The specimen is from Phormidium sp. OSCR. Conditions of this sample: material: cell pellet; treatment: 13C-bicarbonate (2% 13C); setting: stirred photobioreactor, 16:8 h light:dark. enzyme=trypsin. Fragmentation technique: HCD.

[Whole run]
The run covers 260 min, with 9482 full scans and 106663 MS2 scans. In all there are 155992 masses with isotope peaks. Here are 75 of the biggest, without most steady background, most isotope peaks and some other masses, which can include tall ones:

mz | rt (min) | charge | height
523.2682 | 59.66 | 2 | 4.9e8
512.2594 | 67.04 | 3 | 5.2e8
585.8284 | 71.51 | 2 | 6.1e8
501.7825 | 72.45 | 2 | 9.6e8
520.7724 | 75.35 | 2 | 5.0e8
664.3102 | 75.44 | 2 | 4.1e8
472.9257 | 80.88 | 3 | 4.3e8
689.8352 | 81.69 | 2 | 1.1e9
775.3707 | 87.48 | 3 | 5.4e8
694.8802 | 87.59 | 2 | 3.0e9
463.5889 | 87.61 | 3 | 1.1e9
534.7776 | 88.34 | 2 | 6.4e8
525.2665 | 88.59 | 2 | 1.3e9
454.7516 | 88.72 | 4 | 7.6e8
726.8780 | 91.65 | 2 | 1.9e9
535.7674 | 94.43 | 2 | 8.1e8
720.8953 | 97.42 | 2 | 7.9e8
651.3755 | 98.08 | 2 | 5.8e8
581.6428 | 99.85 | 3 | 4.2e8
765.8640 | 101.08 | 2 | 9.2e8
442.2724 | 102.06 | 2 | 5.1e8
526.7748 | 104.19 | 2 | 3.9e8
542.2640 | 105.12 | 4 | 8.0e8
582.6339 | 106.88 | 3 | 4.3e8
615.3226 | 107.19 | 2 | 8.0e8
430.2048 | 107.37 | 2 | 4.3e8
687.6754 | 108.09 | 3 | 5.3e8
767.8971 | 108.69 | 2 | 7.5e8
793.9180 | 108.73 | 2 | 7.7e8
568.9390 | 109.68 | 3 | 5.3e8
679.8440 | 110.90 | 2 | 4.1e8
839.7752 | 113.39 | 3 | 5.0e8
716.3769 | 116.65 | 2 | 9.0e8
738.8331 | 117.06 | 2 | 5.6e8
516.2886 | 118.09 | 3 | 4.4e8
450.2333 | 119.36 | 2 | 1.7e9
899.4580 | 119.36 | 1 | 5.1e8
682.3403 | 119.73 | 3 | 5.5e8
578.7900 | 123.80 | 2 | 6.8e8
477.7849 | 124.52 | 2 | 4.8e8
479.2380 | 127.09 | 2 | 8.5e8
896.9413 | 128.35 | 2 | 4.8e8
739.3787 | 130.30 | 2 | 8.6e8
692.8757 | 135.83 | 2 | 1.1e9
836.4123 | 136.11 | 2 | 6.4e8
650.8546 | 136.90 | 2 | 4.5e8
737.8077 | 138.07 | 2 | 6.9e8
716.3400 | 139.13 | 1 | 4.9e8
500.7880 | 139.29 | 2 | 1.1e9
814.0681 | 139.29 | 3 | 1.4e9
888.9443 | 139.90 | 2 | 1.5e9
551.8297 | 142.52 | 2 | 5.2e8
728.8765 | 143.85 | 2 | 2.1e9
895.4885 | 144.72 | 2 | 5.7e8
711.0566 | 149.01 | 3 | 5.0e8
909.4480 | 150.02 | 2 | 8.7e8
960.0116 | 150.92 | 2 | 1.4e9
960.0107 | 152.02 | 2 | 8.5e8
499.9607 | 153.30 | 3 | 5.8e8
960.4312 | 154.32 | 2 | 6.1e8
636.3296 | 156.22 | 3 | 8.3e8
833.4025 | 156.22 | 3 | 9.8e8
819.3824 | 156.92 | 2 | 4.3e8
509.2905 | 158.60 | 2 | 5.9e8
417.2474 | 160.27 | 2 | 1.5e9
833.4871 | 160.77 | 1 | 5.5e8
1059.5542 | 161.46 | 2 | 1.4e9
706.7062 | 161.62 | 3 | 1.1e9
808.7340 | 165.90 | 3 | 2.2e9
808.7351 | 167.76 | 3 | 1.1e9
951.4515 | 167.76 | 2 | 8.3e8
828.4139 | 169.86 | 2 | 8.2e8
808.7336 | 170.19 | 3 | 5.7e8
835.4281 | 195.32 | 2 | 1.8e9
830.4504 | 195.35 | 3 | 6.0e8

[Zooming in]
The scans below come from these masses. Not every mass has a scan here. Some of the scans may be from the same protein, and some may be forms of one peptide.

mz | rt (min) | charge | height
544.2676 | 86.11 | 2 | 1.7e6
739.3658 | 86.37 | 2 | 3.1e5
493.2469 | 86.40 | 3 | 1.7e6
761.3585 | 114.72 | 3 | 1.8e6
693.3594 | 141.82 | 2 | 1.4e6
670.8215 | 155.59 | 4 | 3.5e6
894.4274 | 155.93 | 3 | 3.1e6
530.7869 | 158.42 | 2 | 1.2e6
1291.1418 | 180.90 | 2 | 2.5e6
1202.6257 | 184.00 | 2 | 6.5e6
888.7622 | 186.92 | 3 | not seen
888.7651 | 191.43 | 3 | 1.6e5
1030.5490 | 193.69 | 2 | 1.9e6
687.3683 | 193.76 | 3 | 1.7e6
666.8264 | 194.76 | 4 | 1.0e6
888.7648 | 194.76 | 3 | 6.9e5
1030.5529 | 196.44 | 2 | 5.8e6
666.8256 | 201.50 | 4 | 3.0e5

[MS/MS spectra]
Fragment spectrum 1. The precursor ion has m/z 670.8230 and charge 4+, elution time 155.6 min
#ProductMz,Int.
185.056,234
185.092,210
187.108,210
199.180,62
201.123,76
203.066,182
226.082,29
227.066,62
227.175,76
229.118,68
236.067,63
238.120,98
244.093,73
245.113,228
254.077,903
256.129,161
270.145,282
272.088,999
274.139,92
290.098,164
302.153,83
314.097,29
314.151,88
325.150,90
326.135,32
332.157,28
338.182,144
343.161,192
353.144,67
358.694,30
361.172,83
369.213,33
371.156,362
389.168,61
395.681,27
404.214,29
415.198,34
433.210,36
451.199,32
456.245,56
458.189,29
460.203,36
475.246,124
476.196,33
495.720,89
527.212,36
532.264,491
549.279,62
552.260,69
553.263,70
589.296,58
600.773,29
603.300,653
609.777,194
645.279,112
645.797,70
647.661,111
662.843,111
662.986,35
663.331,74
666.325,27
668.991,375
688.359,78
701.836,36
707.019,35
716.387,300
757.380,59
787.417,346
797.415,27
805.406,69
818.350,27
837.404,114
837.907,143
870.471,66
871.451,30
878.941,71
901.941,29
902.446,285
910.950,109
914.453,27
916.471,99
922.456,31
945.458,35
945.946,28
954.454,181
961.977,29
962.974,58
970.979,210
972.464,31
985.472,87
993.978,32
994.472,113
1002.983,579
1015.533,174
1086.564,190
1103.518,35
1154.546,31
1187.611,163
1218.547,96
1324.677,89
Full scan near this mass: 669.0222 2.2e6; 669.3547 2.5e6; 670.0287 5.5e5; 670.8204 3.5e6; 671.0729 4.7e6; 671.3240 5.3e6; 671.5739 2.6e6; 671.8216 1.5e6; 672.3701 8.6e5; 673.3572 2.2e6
Call: DSSVSSLPSFTTM(ox)HTALDALAGHYR
Probability correct: 99%
Peak assignments: 272.088 [b3-18]; 603.300 [y5]; 1002.983 [y18^2]; 532.264 [y4]; 668.991 [y18^3]; 371.156 [b4-18]; 787.417 [y7]; 716.387 [y6]; 902.446 [y8]; 185.056 [b2-18]; 970.979 [y18-64^2]; 187.108 [SV internal]; 185.092 [PS internal]; 1086.564 [y10]; 203.066 [b2]; 954.454 [y17^2]; 1015.533 [y9]; 290.098 [b3]; 1187.611 [y11]; 256.129 [SSV-18 internal]; 338.182 [y2]; 837.907 [y15^2 M+1]; 475.246 [y3]; 837.404 [y15^2]; 994.472 [y18-17^2]; 662.843 [y12^2]; 910.950 [y16^2]; 238.120 [y3^2]; 274.139 [SSV internal]; 1324.677 [y12]; 361.172 [a4]; 302.153 [y5^2]; 201.123 [SL internal]; 878.941 [y16-64^2]; 805.406 [y15-64^2]; 229.118 [LD internal]; 389.168 [b4]; 433.210 [PSFT internal]; 945.458 [y17-18^2]; 1103.518 [b22^2]; 476.196 [b5]; 993.978 [y18-18^2]; 922.456 [y17-64^2]; 358.694 [y6^2]; 458.189 [b5-18]; 901.941 [y16-18^2]; 945.946 [y17-17^2]; 666.325 [precursor-18^4]

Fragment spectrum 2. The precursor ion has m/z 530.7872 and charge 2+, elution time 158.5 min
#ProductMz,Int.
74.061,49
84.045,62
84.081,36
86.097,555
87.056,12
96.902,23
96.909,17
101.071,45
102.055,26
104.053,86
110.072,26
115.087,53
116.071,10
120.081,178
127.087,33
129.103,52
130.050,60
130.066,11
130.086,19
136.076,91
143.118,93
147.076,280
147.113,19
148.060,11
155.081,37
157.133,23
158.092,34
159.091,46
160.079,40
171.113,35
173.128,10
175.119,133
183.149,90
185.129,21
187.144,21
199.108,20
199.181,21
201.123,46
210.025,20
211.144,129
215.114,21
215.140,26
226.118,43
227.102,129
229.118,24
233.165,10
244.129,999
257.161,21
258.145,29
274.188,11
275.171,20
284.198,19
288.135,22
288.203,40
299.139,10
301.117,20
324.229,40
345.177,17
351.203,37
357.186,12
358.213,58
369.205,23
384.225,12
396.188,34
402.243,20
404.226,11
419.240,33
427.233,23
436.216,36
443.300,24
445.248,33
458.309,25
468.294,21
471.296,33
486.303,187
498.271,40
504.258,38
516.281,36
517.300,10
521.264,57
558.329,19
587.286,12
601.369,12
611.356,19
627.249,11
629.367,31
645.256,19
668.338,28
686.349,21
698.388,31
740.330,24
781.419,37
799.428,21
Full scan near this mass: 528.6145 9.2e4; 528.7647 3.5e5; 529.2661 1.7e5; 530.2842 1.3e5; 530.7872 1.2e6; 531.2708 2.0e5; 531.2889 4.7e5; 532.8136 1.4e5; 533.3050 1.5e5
Call: LPLFSASTPQ
Probability correct: 99%
Peak assignments: 244.129 [y2]; 86.097 [Imm-L/I]; 147.076 [y1]; 120.081 [Imm-F]; 227.102 [y2-17]; 211.144 [b2]; 183.149 [a2]; 84.045 [Imm-Q-17]; 130.050 [y1-17]; 358.213 [PLF internal]; 74.061 [Imm-T]; 101.071 [Imm-Q]; 226.118 [y2-18]; 324.229 [b3]; 516.281 [PLFSA internal]; 171.113 [TP-28 internal]; 471.296 [b4]; 445.248 [PLFS internal]; 629.367 [b6]; 698.388 [b7-18]; 443.300 [a4]; 799.428 [b8-18]; 199.108 [TP internal]; 611.356 [b6-18]; 558.329 [b5]; 345.177 [y3]; 601.369 [a6]

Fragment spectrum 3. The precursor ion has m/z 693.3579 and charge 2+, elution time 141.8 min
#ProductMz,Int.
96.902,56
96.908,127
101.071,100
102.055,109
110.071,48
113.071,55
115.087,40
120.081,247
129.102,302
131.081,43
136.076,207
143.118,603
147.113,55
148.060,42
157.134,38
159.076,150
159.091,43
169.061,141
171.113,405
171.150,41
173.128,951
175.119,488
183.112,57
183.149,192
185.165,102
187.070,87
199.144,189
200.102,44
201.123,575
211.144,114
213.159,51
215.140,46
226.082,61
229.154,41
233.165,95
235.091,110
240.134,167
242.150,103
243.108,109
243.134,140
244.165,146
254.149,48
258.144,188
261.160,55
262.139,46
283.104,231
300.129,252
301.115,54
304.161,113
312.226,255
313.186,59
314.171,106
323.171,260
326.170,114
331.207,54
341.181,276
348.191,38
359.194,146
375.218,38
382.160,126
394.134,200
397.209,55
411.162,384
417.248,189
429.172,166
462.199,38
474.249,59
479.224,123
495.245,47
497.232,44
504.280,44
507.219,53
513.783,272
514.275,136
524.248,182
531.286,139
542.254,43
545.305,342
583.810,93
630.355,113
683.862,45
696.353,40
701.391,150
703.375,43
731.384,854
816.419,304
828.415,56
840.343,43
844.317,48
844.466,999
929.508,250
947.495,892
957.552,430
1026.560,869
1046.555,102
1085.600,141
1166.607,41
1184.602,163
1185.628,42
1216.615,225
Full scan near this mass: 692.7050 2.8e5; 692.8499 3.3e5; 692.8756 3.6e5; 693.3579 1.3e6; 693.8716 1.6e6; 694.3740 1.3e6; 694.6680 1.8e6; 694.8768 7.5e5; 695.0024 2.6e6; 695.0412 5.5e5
Call: EGNQILWQLER
Probability correct: 45%
Could also be: EGNQILWQIER (prob. 45%)
Leucine and isoleucine cannot be told apart here.
Protein: Ribonuclease H (rnhA, K9VNU0, Phormidium nigroviride)
Peak assignments for the first candidate: 844.466 [y6]; 731.384 [y5]; 175.119 [y1]; 957.552 [y7]; 411.162 [b4-18]; 545.305 [y4]; 300.129 [GNQ internal]; 283.104 [b3-18]; 417.248 [y3]; 524.248 [b5-18]; 429.172 [b4]; 159.076 [a2]; 169.061 [b2-18]; 1085.600 [y8]; 304.161 [y2]; 102.055 [a1]; 101.071 [Imm-Q]; 187.070 [b2]; 301.115 [b3]; 542.254 [b5]; 159.091 [Imm-W]

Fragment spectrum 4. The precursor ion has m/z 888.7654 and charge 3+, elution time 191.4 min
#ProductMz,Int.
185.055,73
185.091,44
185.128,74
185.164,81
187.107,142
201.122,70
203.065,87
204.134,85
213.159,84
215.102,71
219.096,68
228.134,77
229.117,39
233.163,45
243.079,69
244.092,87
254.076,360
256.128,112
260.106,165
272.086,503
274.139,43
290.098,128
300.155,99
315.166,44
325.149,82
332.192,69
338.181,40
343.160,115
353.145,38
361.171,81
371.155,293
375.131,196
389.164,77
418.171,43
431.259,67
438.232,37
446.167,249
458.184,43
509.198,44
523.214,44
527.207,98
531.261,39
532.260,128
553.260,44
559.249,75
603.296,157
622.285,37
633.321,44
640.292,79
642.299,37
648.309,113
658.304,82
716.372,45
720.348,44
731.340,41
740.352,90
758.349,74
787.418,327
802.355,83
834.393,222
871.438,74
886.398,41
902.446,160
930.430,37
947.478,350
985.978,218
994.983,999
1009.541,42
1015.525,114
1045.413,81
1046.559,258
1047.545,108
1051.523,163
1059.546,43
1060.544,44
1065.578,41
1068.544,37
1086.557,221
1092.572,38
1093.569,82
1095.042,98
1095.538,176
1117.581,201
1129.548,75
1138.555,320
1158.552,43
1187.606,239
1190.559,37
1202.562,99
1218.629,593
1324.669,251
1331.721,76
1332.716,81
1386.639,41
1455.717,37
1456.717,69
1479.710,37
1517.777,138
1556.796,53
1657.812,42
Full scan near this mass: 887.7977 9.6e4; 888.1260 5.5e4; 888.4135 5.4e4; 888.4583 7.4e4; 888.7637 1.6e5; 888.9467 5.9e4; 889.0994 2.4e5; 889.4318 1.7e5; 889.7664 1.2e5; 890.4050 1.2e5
Compared with scan 1, the neutral mass is about 15.99 Da lighter. Recurring here: that scan's y5, y6, y7, y8, y9, y10, y11 and y12. Moved by the same mass, divided by the ion's charge: that scan's y18^2 to 994.983.
Call: DSSVSSLPSFTTMHTALDALAGHYR
Probability correct: 99%
Peak assignments: 994.983 [y18^2]; 272.086 [b3-18]; 787.418 [y7]; 1138.555 [y21^2]; 371.155 [b4-18]; 1324.669 [y12]; 1187.606 [y11]; 1086.557 [y10]; 985.978 [y18-18^2]; 1095.538 [y20^2 M+1]; 1051.523 [y19^2]; 902.446 [y8]; 603.296 [y5]; 187.107 [SV internal]; 532.260 [y4]; 290.098 [b3]; 1015.525 [y9]; 256.128 [SSV-18 internal]; 300.155 [ALD internal]; 1095.042 [y20^2]; 203.065 [b2]; 658.304 [b7-18]; 361.171 [a4]; 389.164 [b4]; 1129.548 [y21-18^2]; 185.128 [AL internal]; 185.055 [b2-18]; 201.122 [SL internal]; 716.372 [y6]; 185.091 [PS internal]; 274.139 [SSV internal]; 458.184 [b5-18]; 1657.812 [y15]; 338.181 [y2]; 229.117 [LD internal]; 1068.544 [y10-18]; 1455.717 [y13]; 930.430 [b18-18^2]

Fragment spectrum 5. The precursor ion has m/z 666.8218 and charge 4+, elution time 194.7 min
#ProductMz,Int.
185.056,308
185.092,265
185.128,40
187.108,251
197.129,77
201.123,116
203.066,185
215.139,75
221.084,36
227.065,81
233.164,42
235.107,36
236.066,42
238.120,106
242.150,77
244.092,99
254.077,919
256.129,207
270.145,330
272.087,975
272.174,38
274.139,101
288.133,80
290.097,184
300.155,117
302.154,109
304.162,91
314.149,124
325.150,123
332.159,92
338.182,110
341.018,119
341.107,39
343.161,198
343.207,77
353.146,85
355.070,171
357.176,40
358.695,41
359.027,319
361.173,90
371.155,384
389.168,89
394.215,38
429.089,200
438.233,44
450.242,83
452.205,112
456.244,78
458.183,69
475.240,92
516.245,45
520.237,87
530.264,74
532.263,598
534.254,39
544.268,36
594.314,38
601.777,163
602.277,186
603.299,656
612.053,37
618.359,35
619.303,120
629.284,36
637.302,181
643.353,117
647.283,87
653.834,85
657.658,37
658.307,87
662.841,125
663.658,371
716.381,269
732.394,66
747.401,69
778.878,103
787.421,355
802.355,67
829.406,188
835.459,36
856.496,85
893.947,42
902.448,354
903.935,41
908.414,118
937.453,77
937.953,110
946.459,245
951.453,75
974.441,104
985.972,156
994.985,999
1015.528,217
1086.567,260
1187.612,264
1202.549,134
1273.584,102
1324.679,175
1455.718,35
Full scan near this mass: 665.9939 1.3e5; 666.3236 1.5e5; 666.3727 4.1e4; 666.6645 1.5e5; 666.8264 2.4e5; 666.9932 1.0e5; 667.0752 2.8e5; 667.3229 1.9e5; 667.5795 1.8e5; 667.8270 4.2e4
Same neutral mass as scan 4, at another charge, but 3 min later. Shared peaks include scan 4's y7, y8, y9, y10, y11, y12, y13 and y18^2.
Call: DSSVSSLPSFTTMHTALDALAGHYR
Probability correct: 99%
Peak assignments: 994.985 [y18^2]; 272.087 [b3-18]; 603.299 [y5]; 532.263 [y4]; 371.155 [b4-18]; 663.658 [y18^3]; 787.421 [y7]; 902.448 [y8]; 185.056 [b2-18]; 716.381 [y6]; 185.092 [PS internal]; 1187.612 [y11]; 1086.567 [y10]; 187.108 [SV internal]; 946.459 [y17^2]; 1015.528 [y9]; 256.129 [SSV-18 internal]; 829.406 [y15^2]; 203.066 [b2]; 290.097 [b3]; 1324.679 [y12]; 985.972 [y18-18^2]; 662.841 [y12^2]; 314.149 [PSF-18 internal]; 300.155 [ALD internal]; 201.123 [SL internal]; 338.182 [y2]; 937.953 [y17-17^2]; 302.154 [y5^2]; 238.120 [y3^2]; 778.878 [y14^2]; 274.139 [SSV internal]; 332.159 [PSF internal]; 475.240 [y3]; 361.173 [a4]; 389.168 [b4]; 658.307 [b7-18]; 653.834 [y12-18^2]; 242.150 [LAG internal]; 937.453 [y17-18^2]; 458.183 [b5-18]; 893.947 [y16-18^2]; 358.695 [y6^2]; 185.128 [AL internal]; 534.254 [PSFTT internal]; 394.215 [y7^2]; 594.314 [y11^2]; 235.107 [SF internal]; 1455.718 [y13]

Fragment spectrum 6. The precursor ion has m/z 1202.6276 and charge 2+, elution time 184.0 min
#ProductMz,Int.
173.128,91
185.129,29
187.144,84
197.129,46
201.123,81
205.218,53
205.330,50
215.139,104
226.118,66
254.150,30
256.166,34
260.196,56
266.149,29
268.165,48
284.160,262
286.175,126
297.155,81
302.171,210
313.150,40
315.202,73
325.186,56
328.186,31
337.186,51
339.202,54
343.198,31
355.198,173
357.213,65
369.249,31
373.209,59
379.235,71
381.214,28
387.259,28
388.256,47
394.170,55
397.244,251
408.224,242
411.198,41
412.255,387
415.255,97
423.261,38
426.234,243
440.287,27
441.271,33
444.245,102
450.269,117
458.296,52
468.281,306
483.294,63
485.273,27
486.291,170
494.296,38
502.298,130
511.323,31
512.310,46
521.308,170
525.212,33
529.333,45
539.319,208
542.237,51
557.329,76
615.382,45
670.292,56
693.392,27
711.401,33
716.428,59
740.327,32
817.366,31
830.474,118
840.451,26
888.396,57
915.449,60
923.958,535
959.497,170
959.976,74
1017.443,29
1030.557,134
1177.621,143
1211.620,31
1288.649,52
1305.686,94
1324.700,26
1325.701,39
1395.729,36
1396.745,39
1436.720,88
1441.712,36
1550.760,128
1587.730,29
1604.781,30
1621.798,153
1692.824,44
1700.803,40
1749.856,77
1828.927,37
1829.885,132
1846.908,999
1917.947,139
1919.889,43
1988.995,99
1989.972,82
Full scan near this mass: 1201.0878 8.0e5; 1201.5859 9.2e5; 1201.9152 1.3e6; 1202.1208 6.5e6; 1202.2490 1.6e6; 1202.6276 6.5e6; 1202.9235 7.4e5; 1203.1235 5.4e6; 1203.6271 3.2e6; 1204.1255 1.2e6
Call: SITIAAPGAANMQFAENTLNKIK via the M+1 peak
Probability correct: 25%
Could also be: SITIAAPGAAN(deam)MQFAENTLNKIK (prob. 15%); SITIAAPGAANMQ(deam)FAENTLNKIK (prob. 10%); SITIAAPGAANMQFAEN(deam)TLNKIK (prob. 10%)
Deamidation and a 13C precursor both add about 1 Da.
Peak assignments for the first candidate: 468.281 [b5-18]; 284.160 [b3-18]; 397.244 [b4-18]; 302.171 [b3]; 539.319 [b6-18]; 486.291 [b5]; 959.497 [y18^2]; 286.175 [TIA internal]; 415.255 [b4]; 173.128 [a2]; 201.123 [b2]; 297.155 [AAPG internal]; 557.329 [b6]; 226.118 [APG internal]; 357.213 [TIAA internal]; 260.196 [y2]; 458.296 [a5]; 542.237 [PGAANM internal]; 268.165 [TIA-18 internal]; 529.333 [a6]; 411.198 [PGAAN internal]; 1828.927 [y17-18]; 256.166 [IAA internal]; 711.401 [b8]; 387.259 [a4]; 693.392 [b8-18]

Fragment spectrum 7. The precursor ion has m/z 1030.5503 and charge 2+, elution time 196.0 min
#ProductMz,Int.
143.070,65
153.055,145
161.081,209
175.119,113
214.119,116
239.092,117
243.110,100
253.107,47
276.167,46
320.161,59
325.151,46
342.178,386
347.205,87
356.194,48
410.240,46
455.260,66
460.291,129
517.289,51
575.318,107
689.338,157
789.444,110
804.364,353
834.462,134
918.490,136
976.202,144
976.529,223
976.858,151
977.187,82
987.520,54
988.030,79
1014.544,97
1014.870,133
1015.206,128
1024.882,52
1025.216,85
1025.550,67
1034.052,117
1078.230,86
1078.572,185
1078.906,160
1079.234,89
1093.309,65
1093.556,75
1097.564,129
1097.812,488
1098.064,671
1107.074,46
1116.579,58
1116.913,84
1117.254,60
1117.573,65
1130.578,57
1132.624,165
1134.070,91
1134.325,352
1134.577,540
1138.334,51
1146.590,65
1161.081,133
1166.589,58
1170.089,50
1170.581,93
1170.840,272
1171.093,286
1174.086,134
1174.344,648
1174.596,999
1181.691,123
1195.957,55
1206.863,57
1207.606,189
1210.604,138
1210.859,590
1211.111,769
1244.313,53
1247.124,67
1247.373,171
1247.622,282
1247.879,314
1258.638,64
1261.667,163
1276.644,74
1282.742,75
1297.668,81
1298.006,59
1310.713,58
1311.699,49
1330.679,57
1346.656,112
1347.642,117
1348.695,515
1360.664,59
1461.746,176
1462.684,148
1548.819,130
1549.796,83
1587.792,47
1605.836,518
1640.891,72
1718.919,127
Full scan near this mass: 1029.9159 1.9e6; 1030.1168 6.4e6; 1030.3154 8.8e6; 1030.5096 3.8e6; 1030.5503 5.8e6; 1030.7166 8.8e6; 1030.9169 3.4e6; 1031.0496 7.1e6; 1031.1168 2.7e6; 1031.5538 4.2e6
Call: VNQIGSLSETLETIDLATR
Probability correct: 99%
Peak assignments: 1605.836 [y15]; 1348.695 [y12]; 342.178 [b3]; 1132.624 [y10]; 1261.667 [y11]; 918.490 [y8]; 1548.819 [y14]; 460.291 [y4]; 1718.919 [y16]; 214.119 [b2]; 175.119 [y1]; 789.444 [y7]; 575.318 [y5]; 1014.544 [y9-17]; 347.205 [y3]; 455.260 [b4]; 1330.679 [y12-18]; 325.151 [b3-17]; 276.167 [y2]

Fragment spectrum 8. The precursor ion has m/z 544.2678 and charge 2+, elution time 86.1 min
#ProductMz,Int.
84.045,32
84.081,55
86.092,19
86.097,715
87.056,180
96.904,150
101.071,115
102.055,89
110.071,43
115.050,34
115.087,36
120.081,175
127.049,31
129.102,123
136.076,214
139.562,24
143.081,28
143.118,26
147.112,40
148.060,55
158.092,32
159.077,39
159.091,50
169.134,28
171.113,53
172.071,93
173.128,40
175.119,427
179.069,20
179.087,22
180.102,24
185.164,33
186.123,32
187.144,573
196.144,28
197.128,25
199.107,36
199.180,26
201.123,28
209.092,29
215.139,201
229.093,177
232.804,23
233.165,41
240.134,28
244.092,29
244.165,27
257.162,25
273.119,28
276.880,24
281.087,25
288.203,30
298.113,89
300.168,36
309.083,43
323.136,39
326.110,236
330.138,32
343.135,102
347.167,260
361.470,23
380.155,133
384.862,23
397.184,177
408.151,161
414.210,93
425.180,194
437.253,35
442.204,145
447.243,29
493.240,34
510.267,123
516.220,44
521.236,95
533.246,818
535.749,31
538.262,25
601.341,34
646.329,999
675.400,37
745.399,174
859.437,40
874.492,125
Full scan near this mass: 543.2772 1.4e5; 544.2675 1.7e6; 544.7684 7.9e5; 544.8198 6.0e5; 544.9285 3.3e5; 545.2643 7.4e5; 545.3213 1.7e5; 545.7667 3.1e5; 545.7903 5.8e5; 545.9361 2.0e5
Call: GGNNVIWGDR
Probability correct: 99%
Peak assignments: 646.329 [y5]; 533.246 [y4]; 86.097 [Imm-L/I]; 175.119 [y1]; 347.167 [y3]; 326.110 [b4-17]; 425.180 [b5-17]; 87.056 [a2]; 229.093 [b3]; 745.399 [y6]; 442.204 [b5]; 343.135 [b4]; 414.210 [a5]; 172.071 [GN internal]; 159.091 [Imm-W]; 516.220 [y4-17]; 859.437 [y7]; 300.168 [IW internal]; 115.050 [b2]; 330.138 [y3-17]; 158.092 [y1-17]; 535.749 [precursor-17^2]; 273.119 [y2-17]; 538.262 [b6-17]

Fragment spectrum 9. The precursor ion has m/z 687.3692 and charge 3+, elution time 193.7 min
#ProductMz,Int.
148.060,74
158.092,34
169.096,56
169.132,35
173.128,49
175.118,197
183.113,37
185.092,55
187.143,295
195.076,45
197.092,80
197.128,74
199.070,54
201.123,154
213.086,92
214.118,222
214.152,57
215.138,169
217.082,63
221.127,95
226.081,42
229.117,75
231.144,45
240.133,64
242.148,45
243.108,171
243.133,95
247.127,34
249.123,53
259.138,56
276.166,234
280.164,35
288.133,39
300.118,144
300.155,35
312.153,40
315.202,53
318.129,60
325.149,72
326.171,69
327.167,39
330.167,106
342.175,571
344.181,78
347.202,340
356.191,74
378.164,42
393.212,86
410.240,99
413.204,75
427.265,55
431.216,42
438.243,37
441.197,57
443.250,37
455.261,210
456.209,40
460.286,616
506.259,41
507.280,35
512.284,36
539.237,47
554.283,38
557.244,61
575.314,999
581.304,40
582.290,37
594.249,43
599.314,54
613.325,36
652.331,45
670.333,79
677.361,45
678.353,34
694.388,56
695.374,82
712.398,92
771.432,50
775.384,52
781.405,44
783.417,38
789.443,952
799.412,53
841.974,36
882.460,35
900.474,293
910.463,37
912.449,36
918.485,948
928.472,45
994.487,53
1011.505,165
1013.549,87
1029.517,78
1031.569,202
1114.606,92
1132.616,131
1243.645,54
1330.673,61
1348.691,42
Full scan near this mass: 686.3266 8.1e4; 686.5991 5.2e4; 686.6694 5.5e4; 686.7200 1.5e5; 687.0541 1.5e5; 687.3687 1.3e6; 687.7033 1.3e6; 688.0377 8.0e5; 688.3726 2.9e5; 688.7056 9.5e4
Same neutral mass as scan 7, in a different charge state, but 2 min earlier. Shared peaks include scan 7's y2, y3, y4, y5, y7, y8, y10 and y12.
Call: VNQIGSLSETLETIDLATR
Probability correct: 99%
Peak assignments: 575.314 [y5]; 789.443 [y7]; 918.485 [y8]; 460.286 [y4]; 342.175 [b3]; 347.202 [y3]; 187.143 [TL-28 internal]; 900.474 [y8-18]; 276.166 [y2]; 214.118 [b2]; 455.261 [b4]; 1031.569 [y9]; 175.118 [y1]; 243.108 [NQ internal]; 215.138 [TL internal]; 1011.505 [b10-18]; 201.123 [SL internal]; 300.118 [SET-18 internal]; 1132.616 [y10]; 330.167 [LSE internal]; 243.133 [LE internal]; 1114.606 [y10-18]; 712.398 [b7]; 695.374 [b7-17]; 197.092 [b2-17]; 344.181 [ETL internal]; 1029.517 [b10]; 229.117 [ID internal]; 356.191 [NQI internal]; 197.128 [TL-18 internal]; 325.149 [b3-17]; 326.171 [ETL-18 internal]; 217.082 [SE internal]; 1330.673 [y12-18]; 318.129 [SET internal]; 214.152 [QI-28 internal]; 259.138 [y2-17]; 694.388 [b7-18]; 427.265 [a4]; 599.314 [b6]; 1243.645 [y11-18]; 199.070 [SE-18 internal]; 771.432 [y7-18]; 173.128 [SL-28 internal]; 242.148 [QI internal]; 928.472 [b9]; 1348.691 [y12]; 581.304 [b6-18]; 312.153 [LSE-18 internal]; 582.290 [b6-17]; 910.463 [b9-18]; 443.250 [TIDL internal]; 183.113 [SL-18 internal]; 512.284 [b5]; 507.280 [y9-18^2]; 300.155 [DLA internal]; 158.092 [y1-17]

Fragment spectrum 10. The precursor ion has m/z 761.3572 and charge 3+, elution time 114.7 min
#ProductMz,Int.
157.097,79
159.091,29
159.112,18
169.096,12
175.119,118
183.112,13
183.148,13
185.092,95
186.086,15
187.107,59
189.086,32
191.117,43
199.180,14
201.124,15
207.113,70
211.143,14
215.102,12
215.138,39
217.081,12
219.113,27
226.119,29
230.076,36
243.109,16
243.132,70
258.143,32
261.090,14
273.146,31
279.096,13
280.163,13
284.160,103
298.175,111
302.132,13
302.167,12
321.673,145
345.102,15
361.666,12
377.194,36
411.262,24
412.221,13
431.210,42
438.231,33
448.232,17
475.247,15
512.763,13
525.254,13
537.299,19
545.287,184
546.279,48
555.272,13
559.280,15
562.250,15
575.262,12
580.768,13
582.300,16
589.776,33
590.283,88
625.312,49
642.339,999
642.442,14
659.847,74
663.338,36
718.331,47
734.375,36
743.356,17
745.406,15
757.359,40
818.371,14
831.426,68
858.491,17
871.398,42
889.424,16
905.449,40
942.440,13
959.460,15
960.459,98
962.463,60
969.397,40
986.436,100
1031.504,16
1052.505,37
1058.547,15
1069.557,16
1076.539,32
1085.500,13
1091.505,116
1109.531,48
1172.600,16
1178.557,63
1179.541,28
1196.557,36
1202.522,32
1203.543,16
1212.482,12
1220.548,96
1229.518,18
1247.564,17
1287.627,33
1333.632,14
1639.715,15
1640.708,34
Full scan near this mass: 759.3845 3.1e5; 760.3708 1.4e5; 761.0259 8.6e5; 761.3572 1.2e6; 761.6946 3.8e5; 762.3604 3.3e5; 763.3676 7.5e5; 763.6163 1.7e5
Call: SPLIEGHGNFGSVDNDPPAAMR via the M+1 peak
Probability correct: 90%
Peak assignments: 642.339 [y6]; 545.287 [y5]; 321.673 [y6^2]; 175.119 [y1]; 298.175 [b3]; 986.436 [y9]; 185.092 [b2]; 590.283 [b12-17^2]; 157.097 [a2]; 243.132 [IE internal]; 1178.557 [b12-18]; 187.107 [SV internal]; 625.312 [y6-17]; 1109.531 [b11]; 431.210 [y4-17]; 871.398 [y8]; 969.397 [y9-17]; 905.449 [b9]; 757.359 [y7]; 215.138 [IE-28 internal]; 1052.505 [b10]; 1196.557 [b12]; 230.076 [DN internal]; 734.375 [b7]; 377.194 [y3]; 1640.708 [b16 M+1]; 589.776 [b12-18^2]; 273.146 [y5^2]; 1179.541 [b12-17]; 411.262 [b4]; 159.112 [SV-28 internal]; 448.232 [y4]; 345.102 [DND internal]; 1639.715 [b16]; 211.143 [PL internal]; 280.163 [b3-18]; 1085.500 [y10]; 555.272 [b11^2]; 183.148 [PL-28 internal]; 302.132 [SVD internal]; 169.096 [PA internal]; 215.102 [VD internal]

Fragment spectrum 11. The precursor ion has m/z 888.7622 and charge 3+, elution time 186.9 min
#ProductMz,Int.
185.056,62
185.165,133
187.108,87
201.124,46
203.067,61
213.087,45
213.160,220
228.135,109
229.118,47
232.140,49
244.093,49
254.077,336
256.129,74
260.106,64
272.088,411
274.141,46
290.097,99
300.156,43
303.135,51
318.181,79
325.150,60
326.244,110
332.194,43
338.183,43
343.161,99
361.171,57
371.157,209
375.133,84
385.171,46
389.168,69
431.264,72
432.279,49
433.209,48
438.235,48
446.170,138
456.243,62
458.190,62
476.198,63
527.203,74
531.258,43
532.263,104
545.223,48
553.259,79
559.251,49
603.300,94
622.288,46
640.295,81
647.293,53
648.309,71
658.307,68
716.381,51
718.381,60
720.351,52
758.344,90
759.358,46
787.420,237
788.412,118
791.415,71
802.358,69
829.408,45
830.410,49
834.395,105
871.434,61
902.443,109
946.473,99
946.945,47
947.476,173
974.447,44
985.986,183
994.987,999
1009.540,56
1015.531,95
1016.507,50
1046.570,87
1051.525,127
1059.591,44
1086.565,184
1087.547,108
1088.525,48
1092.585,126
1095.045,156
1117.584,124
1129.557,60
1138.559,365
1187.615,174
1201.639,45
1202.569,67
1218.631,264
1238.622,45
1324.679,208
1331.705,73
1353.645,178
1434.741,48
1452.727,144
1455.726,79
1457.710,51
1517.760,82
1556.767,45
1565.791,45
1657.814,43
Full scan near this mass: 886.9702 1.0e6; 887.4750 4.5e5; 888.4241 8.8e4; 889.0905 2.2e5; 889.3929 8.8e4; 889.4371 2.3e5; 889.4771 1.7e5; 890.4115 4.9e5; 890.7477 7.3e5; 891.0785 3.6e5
Same neutral mass as scan 5, at another charge, but 8 min earlier. Recurring here: scan 5's y9, y10, y11, y12, y13, y15^2, y17^2 and y18^2.
Call: DSSVSSLPSFTTMHTALDALAGHYR
Probability correct: 99%
Peak assignments: 994.987 [y18^2]; 272.088 [b3-18]; 1138.559 [y21^2]; 787.420 [y7]; 371.157 [b4-18]; 1324.679 [y12]; 1086.565 [y10]; 985.986 [y18-18^2]; 1187.615 [y11]; 1095.045 [y20^2]; 1051.525 [y19^2]; 902.443 [y8]; 532.263 [y4]; 946.473 [y17^2]; 290.097 [b3]; 1015.531 [y9]; 603.300 [y5]; 187.108 [SV internal]; 1455.726 [y13]; 256.129 [SSV-18 internal]; 389.168 [b4]; 658.307 [b7-18]; 476.198 [b5]; 185.056 [b2-18]; 458.190 [b5-18]; 203.067 [b2]; 1129.557 [y21-18^2]; 361.171 [a4]; 716.381 [y6]; 545.223 [b6-18]; 433.209 [PSFT internal]; 229.118 [LD internal]; 274.141 [SSV internal]; 201.124 [SL internal]; 829.408 [y15^2]; 1556.767 [y14]; 300.156 [ALD internal]; 1657.814 [y15]; 338.183 [y2]

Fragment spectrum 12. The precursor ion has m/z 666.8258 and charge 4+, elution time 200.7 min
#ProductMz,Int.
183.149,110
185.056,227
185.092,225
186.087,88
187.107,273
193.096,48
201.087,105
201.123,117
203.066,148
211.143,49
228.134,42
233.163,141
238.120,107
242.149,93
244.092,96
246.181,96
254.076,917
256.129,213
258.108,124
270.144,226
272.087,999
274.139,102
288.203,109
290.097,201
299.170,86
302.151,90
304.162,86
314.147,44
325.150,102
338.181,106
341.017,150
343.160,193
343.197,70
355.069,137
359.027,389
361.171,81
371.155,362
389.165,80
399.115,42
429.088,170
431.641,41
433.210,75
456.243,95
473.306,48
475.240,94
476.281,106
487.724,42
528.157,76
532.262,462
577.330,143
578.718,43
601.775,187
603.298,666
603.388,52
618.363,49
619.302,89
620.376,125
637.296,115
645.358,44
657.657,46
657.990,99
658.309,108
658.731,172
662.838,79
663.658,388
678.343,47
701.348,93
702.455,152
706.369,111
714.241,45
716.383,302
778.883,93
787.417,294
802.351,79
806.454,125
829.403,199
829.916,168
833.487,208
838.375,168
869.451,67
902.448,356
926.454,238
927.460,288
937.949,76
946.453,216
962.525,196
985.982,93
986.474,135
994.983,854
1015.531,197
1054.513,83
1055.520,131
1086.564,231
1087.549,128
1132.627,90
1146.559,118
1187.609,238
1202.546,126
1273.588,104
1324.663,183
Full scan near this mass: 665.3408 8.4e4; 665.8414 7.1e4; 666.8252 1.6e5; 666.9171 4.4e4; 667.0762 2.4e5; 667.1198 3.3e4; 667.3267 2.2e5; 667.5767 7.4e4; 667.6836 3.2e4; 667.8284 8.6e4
Same neutral mass as scan 4, at another charge, but 9 min later. Shared peaks include scan 4's y6, y7, y8, y9, y10, y11, y12 and y18^2.
Call: DSSVSSLPSFTTMHTALDALAGHYR
Probability correct: 99%
Peak assignments: 272.087 [b3-18]; 994.983 [y18^2]; 603.298 [y5]; 532.262 [y4]; 663.658 [y18^3]; 371.155 [b4-18]; 902.448 [y8]; 716.383 [y6]; 787.417 [y7]; 187.107 [SV internal]; 1187.609 [y11]; 1086.564 [y10]; 185.056 [b2-18]; 185.092 [PS internal]; 946.453 [y17^2]; 256.129 [SSV-18 internal]; 290.097 [b3]; 829.403 [y15^2]; 1015.531 [y9]; 1324.663 [y12]; 203.066 [b2]; 986.474 [y18-17^2]; 201.123 [SL internal]; 183.149 [LP-28 internal]; 658.309 [b7-18]; 238.120 [y3^2]; 338.181 [y2]; 274.139 [SSV internal]; 475.240 [y3]; 778.883 [y14^2]; 701.348 [y19^3]; 985.982 [y18-18^2]; 242.149 [LAG internal]; 302.151 [y5^2]; 361.171 [a4]; 389.165 [b4]; 662.838 [y12^2]; 937.949 [y17-17^2]; 433.210 [PSFT internal]; 211.143 [LP internal]

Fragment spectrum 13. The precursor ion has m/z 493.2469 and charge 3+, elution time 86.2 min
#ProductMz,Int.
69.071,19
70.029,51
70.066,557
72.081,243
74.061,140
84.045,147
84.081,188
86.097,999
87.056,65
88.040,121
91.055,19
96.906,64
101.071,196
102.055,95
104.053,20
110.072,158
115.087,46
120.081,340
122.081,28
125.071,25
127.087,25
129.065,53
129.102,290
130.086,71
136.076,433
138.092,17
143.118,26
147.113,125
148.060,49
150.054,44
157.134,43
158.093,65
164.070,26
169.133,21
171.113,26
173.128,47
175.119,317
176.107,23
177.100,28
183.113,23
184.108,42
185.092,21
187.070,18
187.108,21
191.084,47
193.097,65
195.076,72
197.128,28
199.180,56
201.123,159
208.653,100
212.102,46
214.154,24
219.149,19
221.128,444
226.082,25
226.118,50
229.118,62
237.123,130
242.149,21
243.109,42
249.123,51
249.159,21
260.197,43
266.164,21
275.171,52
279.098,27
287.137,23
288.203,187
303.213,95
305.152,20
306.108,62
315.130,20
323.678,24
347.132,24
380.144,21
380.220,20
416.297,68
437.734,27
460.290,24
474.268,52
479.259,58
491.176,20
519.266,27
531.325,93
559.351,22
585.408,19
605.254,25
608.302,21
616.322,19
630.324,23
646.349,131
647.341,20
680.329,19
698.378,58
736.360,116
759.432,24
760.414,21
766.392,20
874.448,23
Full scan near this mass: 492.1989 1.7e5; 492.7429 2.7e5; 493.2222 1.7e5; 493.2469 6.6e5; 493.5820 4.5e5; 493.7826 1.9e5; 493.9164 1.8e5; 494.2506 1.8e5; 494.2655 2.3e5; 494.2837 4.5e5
Call: NPQTYDLDDLKR
Probability correct: 99%
Peak assignments: 86.097 [Imm-L/I]; 70.066 [Imm-P]; 136.076 [Imm-Y]; 175.119 [y1]; 101.071 [Imm-Q]; 84.081 [Imm-K-17]; 84.045 [Imm-Q-17]; 74.061 [Imm-T]; 646.349 [y5]; 88.040 [Imm-D]; 208.653 [y3^2]; 303.213 [y2]; 531.325 [y4]; 195.076 [b2-17]; 416.297 [y3]; 158.093 [y1-17]; 87.056 [a1]; 212.102 [b2]; 184.108 [a2]; 437.734 [y7^2]; 519.266 [y8^2]; 605.254 [PQTYD internal]; 759.432 [y6]; 323.678 [y5^2]; 874.448 [y7]; 380.144 [TYD internal]; 266.164 [y4^2]; 380.220 [y6^2]
Probably mixed in: TFGAEGFGAK (2+, m/z 492.74): 147.113 [y1]; 249.123 [b2]; 275.171 [y3]; 479.259 [y5]; 608.302 [y6]; 736.360 [y8]

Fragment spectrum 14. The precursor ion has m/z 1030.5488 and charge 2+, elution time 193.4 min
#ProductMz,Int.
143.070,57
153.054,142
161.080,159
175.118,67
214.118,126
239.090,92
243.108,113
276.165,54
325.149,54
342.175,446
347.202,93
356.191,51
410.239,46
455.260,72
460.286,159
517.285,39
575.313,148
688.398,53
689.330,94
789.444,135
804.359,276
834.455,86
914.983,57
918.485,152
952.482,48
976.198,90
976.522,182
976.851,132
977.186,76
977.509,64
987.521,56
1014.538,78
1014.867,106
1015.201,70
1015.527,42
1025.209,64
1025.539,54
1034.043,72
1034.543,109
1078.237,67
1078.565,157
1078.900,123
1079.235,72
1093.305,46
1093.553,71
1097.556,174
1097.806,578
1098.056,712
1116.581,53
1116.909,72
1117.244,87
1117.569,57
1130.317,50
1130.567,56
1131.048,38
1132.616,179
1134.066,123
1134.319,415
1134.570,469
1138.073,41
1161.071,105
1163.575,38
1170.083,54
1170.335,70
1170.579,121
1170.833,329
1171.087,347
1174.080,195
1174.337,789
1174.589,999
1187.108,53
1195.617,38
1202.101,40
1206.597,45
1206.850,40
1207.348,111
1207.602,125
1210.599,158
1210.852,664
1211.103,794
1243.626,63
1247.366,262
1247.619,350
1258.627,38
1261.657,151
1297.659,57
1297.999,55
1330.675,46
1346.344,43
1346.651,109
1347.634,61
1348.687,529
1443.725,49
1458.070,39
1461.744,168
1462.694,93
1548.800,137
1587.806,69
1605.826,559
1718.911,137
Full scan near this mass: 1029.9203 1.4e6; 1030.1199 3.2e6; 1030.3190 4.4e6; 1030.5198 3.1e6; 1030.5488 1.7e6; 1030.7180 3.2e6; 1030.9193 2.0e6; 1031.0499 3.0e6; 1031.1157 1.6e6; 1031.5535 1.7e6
The same neutral mass as scan 9, in a different charge state and at about the same time. The peaks in common include scan 9's y2, y3, y4, y5, y7, y8, y10 and y12.
Call: VNQIGSLSETLETIDLATR
Probability correct: 99%
Peak assignments: 1605.826 [y15]; 1348.687 [y12]; 342.175 [b3]; 1132.616 [y10]; 460.286 [y4]; 918.485 [y8]; 1261.657 [y11]; 575.313 [y5]; 1548.800 [y14]; 1718.911 [y16]; 789.444 [y7]; 214.118 [b2]; 347.202 [y3]; 1014.538 [y9-17]; 455.260 [b4]; 1587.806 [y15-18]; 175.118 [y1]; 914.983 [y17-18^2]; 276.165 [y2]; 325.149 [b3-17]; 688.398 [y6]; 356.191 [NQI internal]; 1330.675 [y12-18]

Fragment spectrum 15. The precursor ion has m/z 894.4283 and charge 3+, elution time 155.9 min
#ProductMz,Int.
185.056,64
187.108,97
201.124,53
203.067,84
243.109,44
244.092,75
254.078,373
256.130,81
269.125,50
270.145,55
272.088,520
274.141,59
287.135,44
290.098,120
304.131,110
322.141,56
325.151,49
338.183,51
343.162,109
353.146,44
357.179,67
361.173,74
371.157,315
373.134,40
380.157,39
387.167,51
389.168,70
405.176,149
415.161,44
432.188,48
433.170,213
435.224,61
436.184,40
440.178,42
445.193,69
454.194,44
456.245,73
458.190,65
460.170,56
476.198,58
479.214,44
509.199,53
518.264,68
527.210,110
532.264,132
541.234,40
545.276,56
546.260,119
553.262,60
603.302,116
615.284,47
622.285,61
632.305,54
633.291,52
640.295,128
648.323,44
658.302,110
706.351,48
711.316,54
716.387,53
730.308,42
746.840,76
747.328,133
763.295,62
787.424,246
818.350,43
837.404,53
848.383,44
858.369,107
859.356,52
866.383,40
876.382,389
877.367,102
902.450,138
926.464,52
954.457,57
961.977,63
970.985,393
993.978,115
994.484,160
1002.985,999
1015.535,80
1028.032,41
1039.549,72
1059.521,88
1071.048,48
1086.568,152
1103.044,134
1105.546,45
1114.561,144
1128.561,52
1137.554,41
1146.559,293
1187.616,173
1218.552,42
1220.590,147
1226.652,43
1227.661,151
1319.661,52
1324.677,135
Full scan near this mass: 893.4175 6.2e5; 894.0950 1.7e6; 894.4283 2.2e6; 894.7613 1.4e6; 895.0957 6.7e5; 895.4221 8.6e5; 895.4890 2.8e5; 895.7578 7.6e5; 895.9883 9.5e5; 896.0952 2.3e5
Call: DSSVSSLPSFTTM(ox)HTALDALAGHYR via the M+1 peak
Probability correct: 99%
Peak assignments: 1002.985 [y18^2]; 272.088 [b3-18]; 970.985 [y18-64^2]; 371.157 [b4-18]; 1146.559 [y21^2]; 787.424 [y7]; 1187.616 [y11]; 994.484 [y18-18^2 M+1]; 1086.568 [y10]; 1114.561 [y21-64^2]; 902.450 [y8]; 1324.677 [y12]; 1103.044 [y20^2]; 747.328 [b14^2]; 532.264 [y4]; 290.098 [b3]; 603.302 [y5]; 993.978 [y18-18^2]; 658.302 [b7-18]; 187.108 [SV internal]; 1059.521 [y19^2]; 203.067 [b2]; 256.130 [SSV-18 internal]; 1015.535 [y9]; 361.173 [a4]; 389.168 [b4]; 458.190 [b5-18]; 185.056 [b2-18]; 274.141 [SSV internal]; 476.198 [b5]; 954.457 [y17^2]; 837.404 [y15^2]; 201.124 [SL internal]; 716.387 [y6]; 338.183 [y2]; 1071.048 [y20-64^2]; 1137.554 [y21-18^2]

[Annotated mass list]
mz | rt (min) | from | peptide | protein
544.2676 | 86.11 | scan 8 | GGNNVIWGDR | -
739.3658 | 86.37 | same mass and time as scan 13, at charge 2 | NPQTYDLDDLKR | -
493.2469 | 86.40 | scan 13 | NPQTYDLDDLKR | -
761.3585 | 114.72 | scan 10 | SPLIEGHGNFGSVDNDPPAAMR via the M+1 peak | -
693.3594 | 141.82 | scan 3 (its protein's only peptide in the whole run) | EGNQILWQLER (I or L uncertain) | rnhA (rests on one peptide)
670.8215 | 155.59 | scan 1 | DSSVSSLPSFTTM(ox)HTALDALAGHYR | -
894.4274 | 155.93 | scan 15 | DSSVSSLPSFTTM(ox)HTALDALAGHYR via the M+1 peak | -
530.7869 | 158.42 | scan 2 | LPLFSASTPQ | -
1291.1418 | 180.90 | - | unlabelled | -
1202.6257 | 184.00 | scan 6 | SITIAAPGAANMQFAENTLNKIK via the M+1 peak (only a guess) | -
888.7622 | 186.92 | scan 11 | DSSVSSLPSFTTMHTALDALAGHYR | -
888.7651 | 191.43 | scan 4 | DSSVSSLPSFTTMHTALDALAGHYR | -
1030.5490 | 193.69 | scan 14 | VNQIGSLSETLETIDLATR | -
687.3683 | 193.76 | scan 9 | VNQIGSLSETLETIDLATR | -
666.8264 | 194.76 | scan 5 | DSSVSSLPSFTTMHTALDALAGHYR | -
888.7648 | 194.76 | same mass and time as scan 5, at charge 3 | DSSVSSLPSFTTMHTALDALAGHYR | -
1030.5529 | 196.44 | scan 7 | VNQIGSLSETLETIDLATR | -
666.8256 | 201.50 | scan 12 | DSSVSSLPSFTTMHTALDALAGHYR | -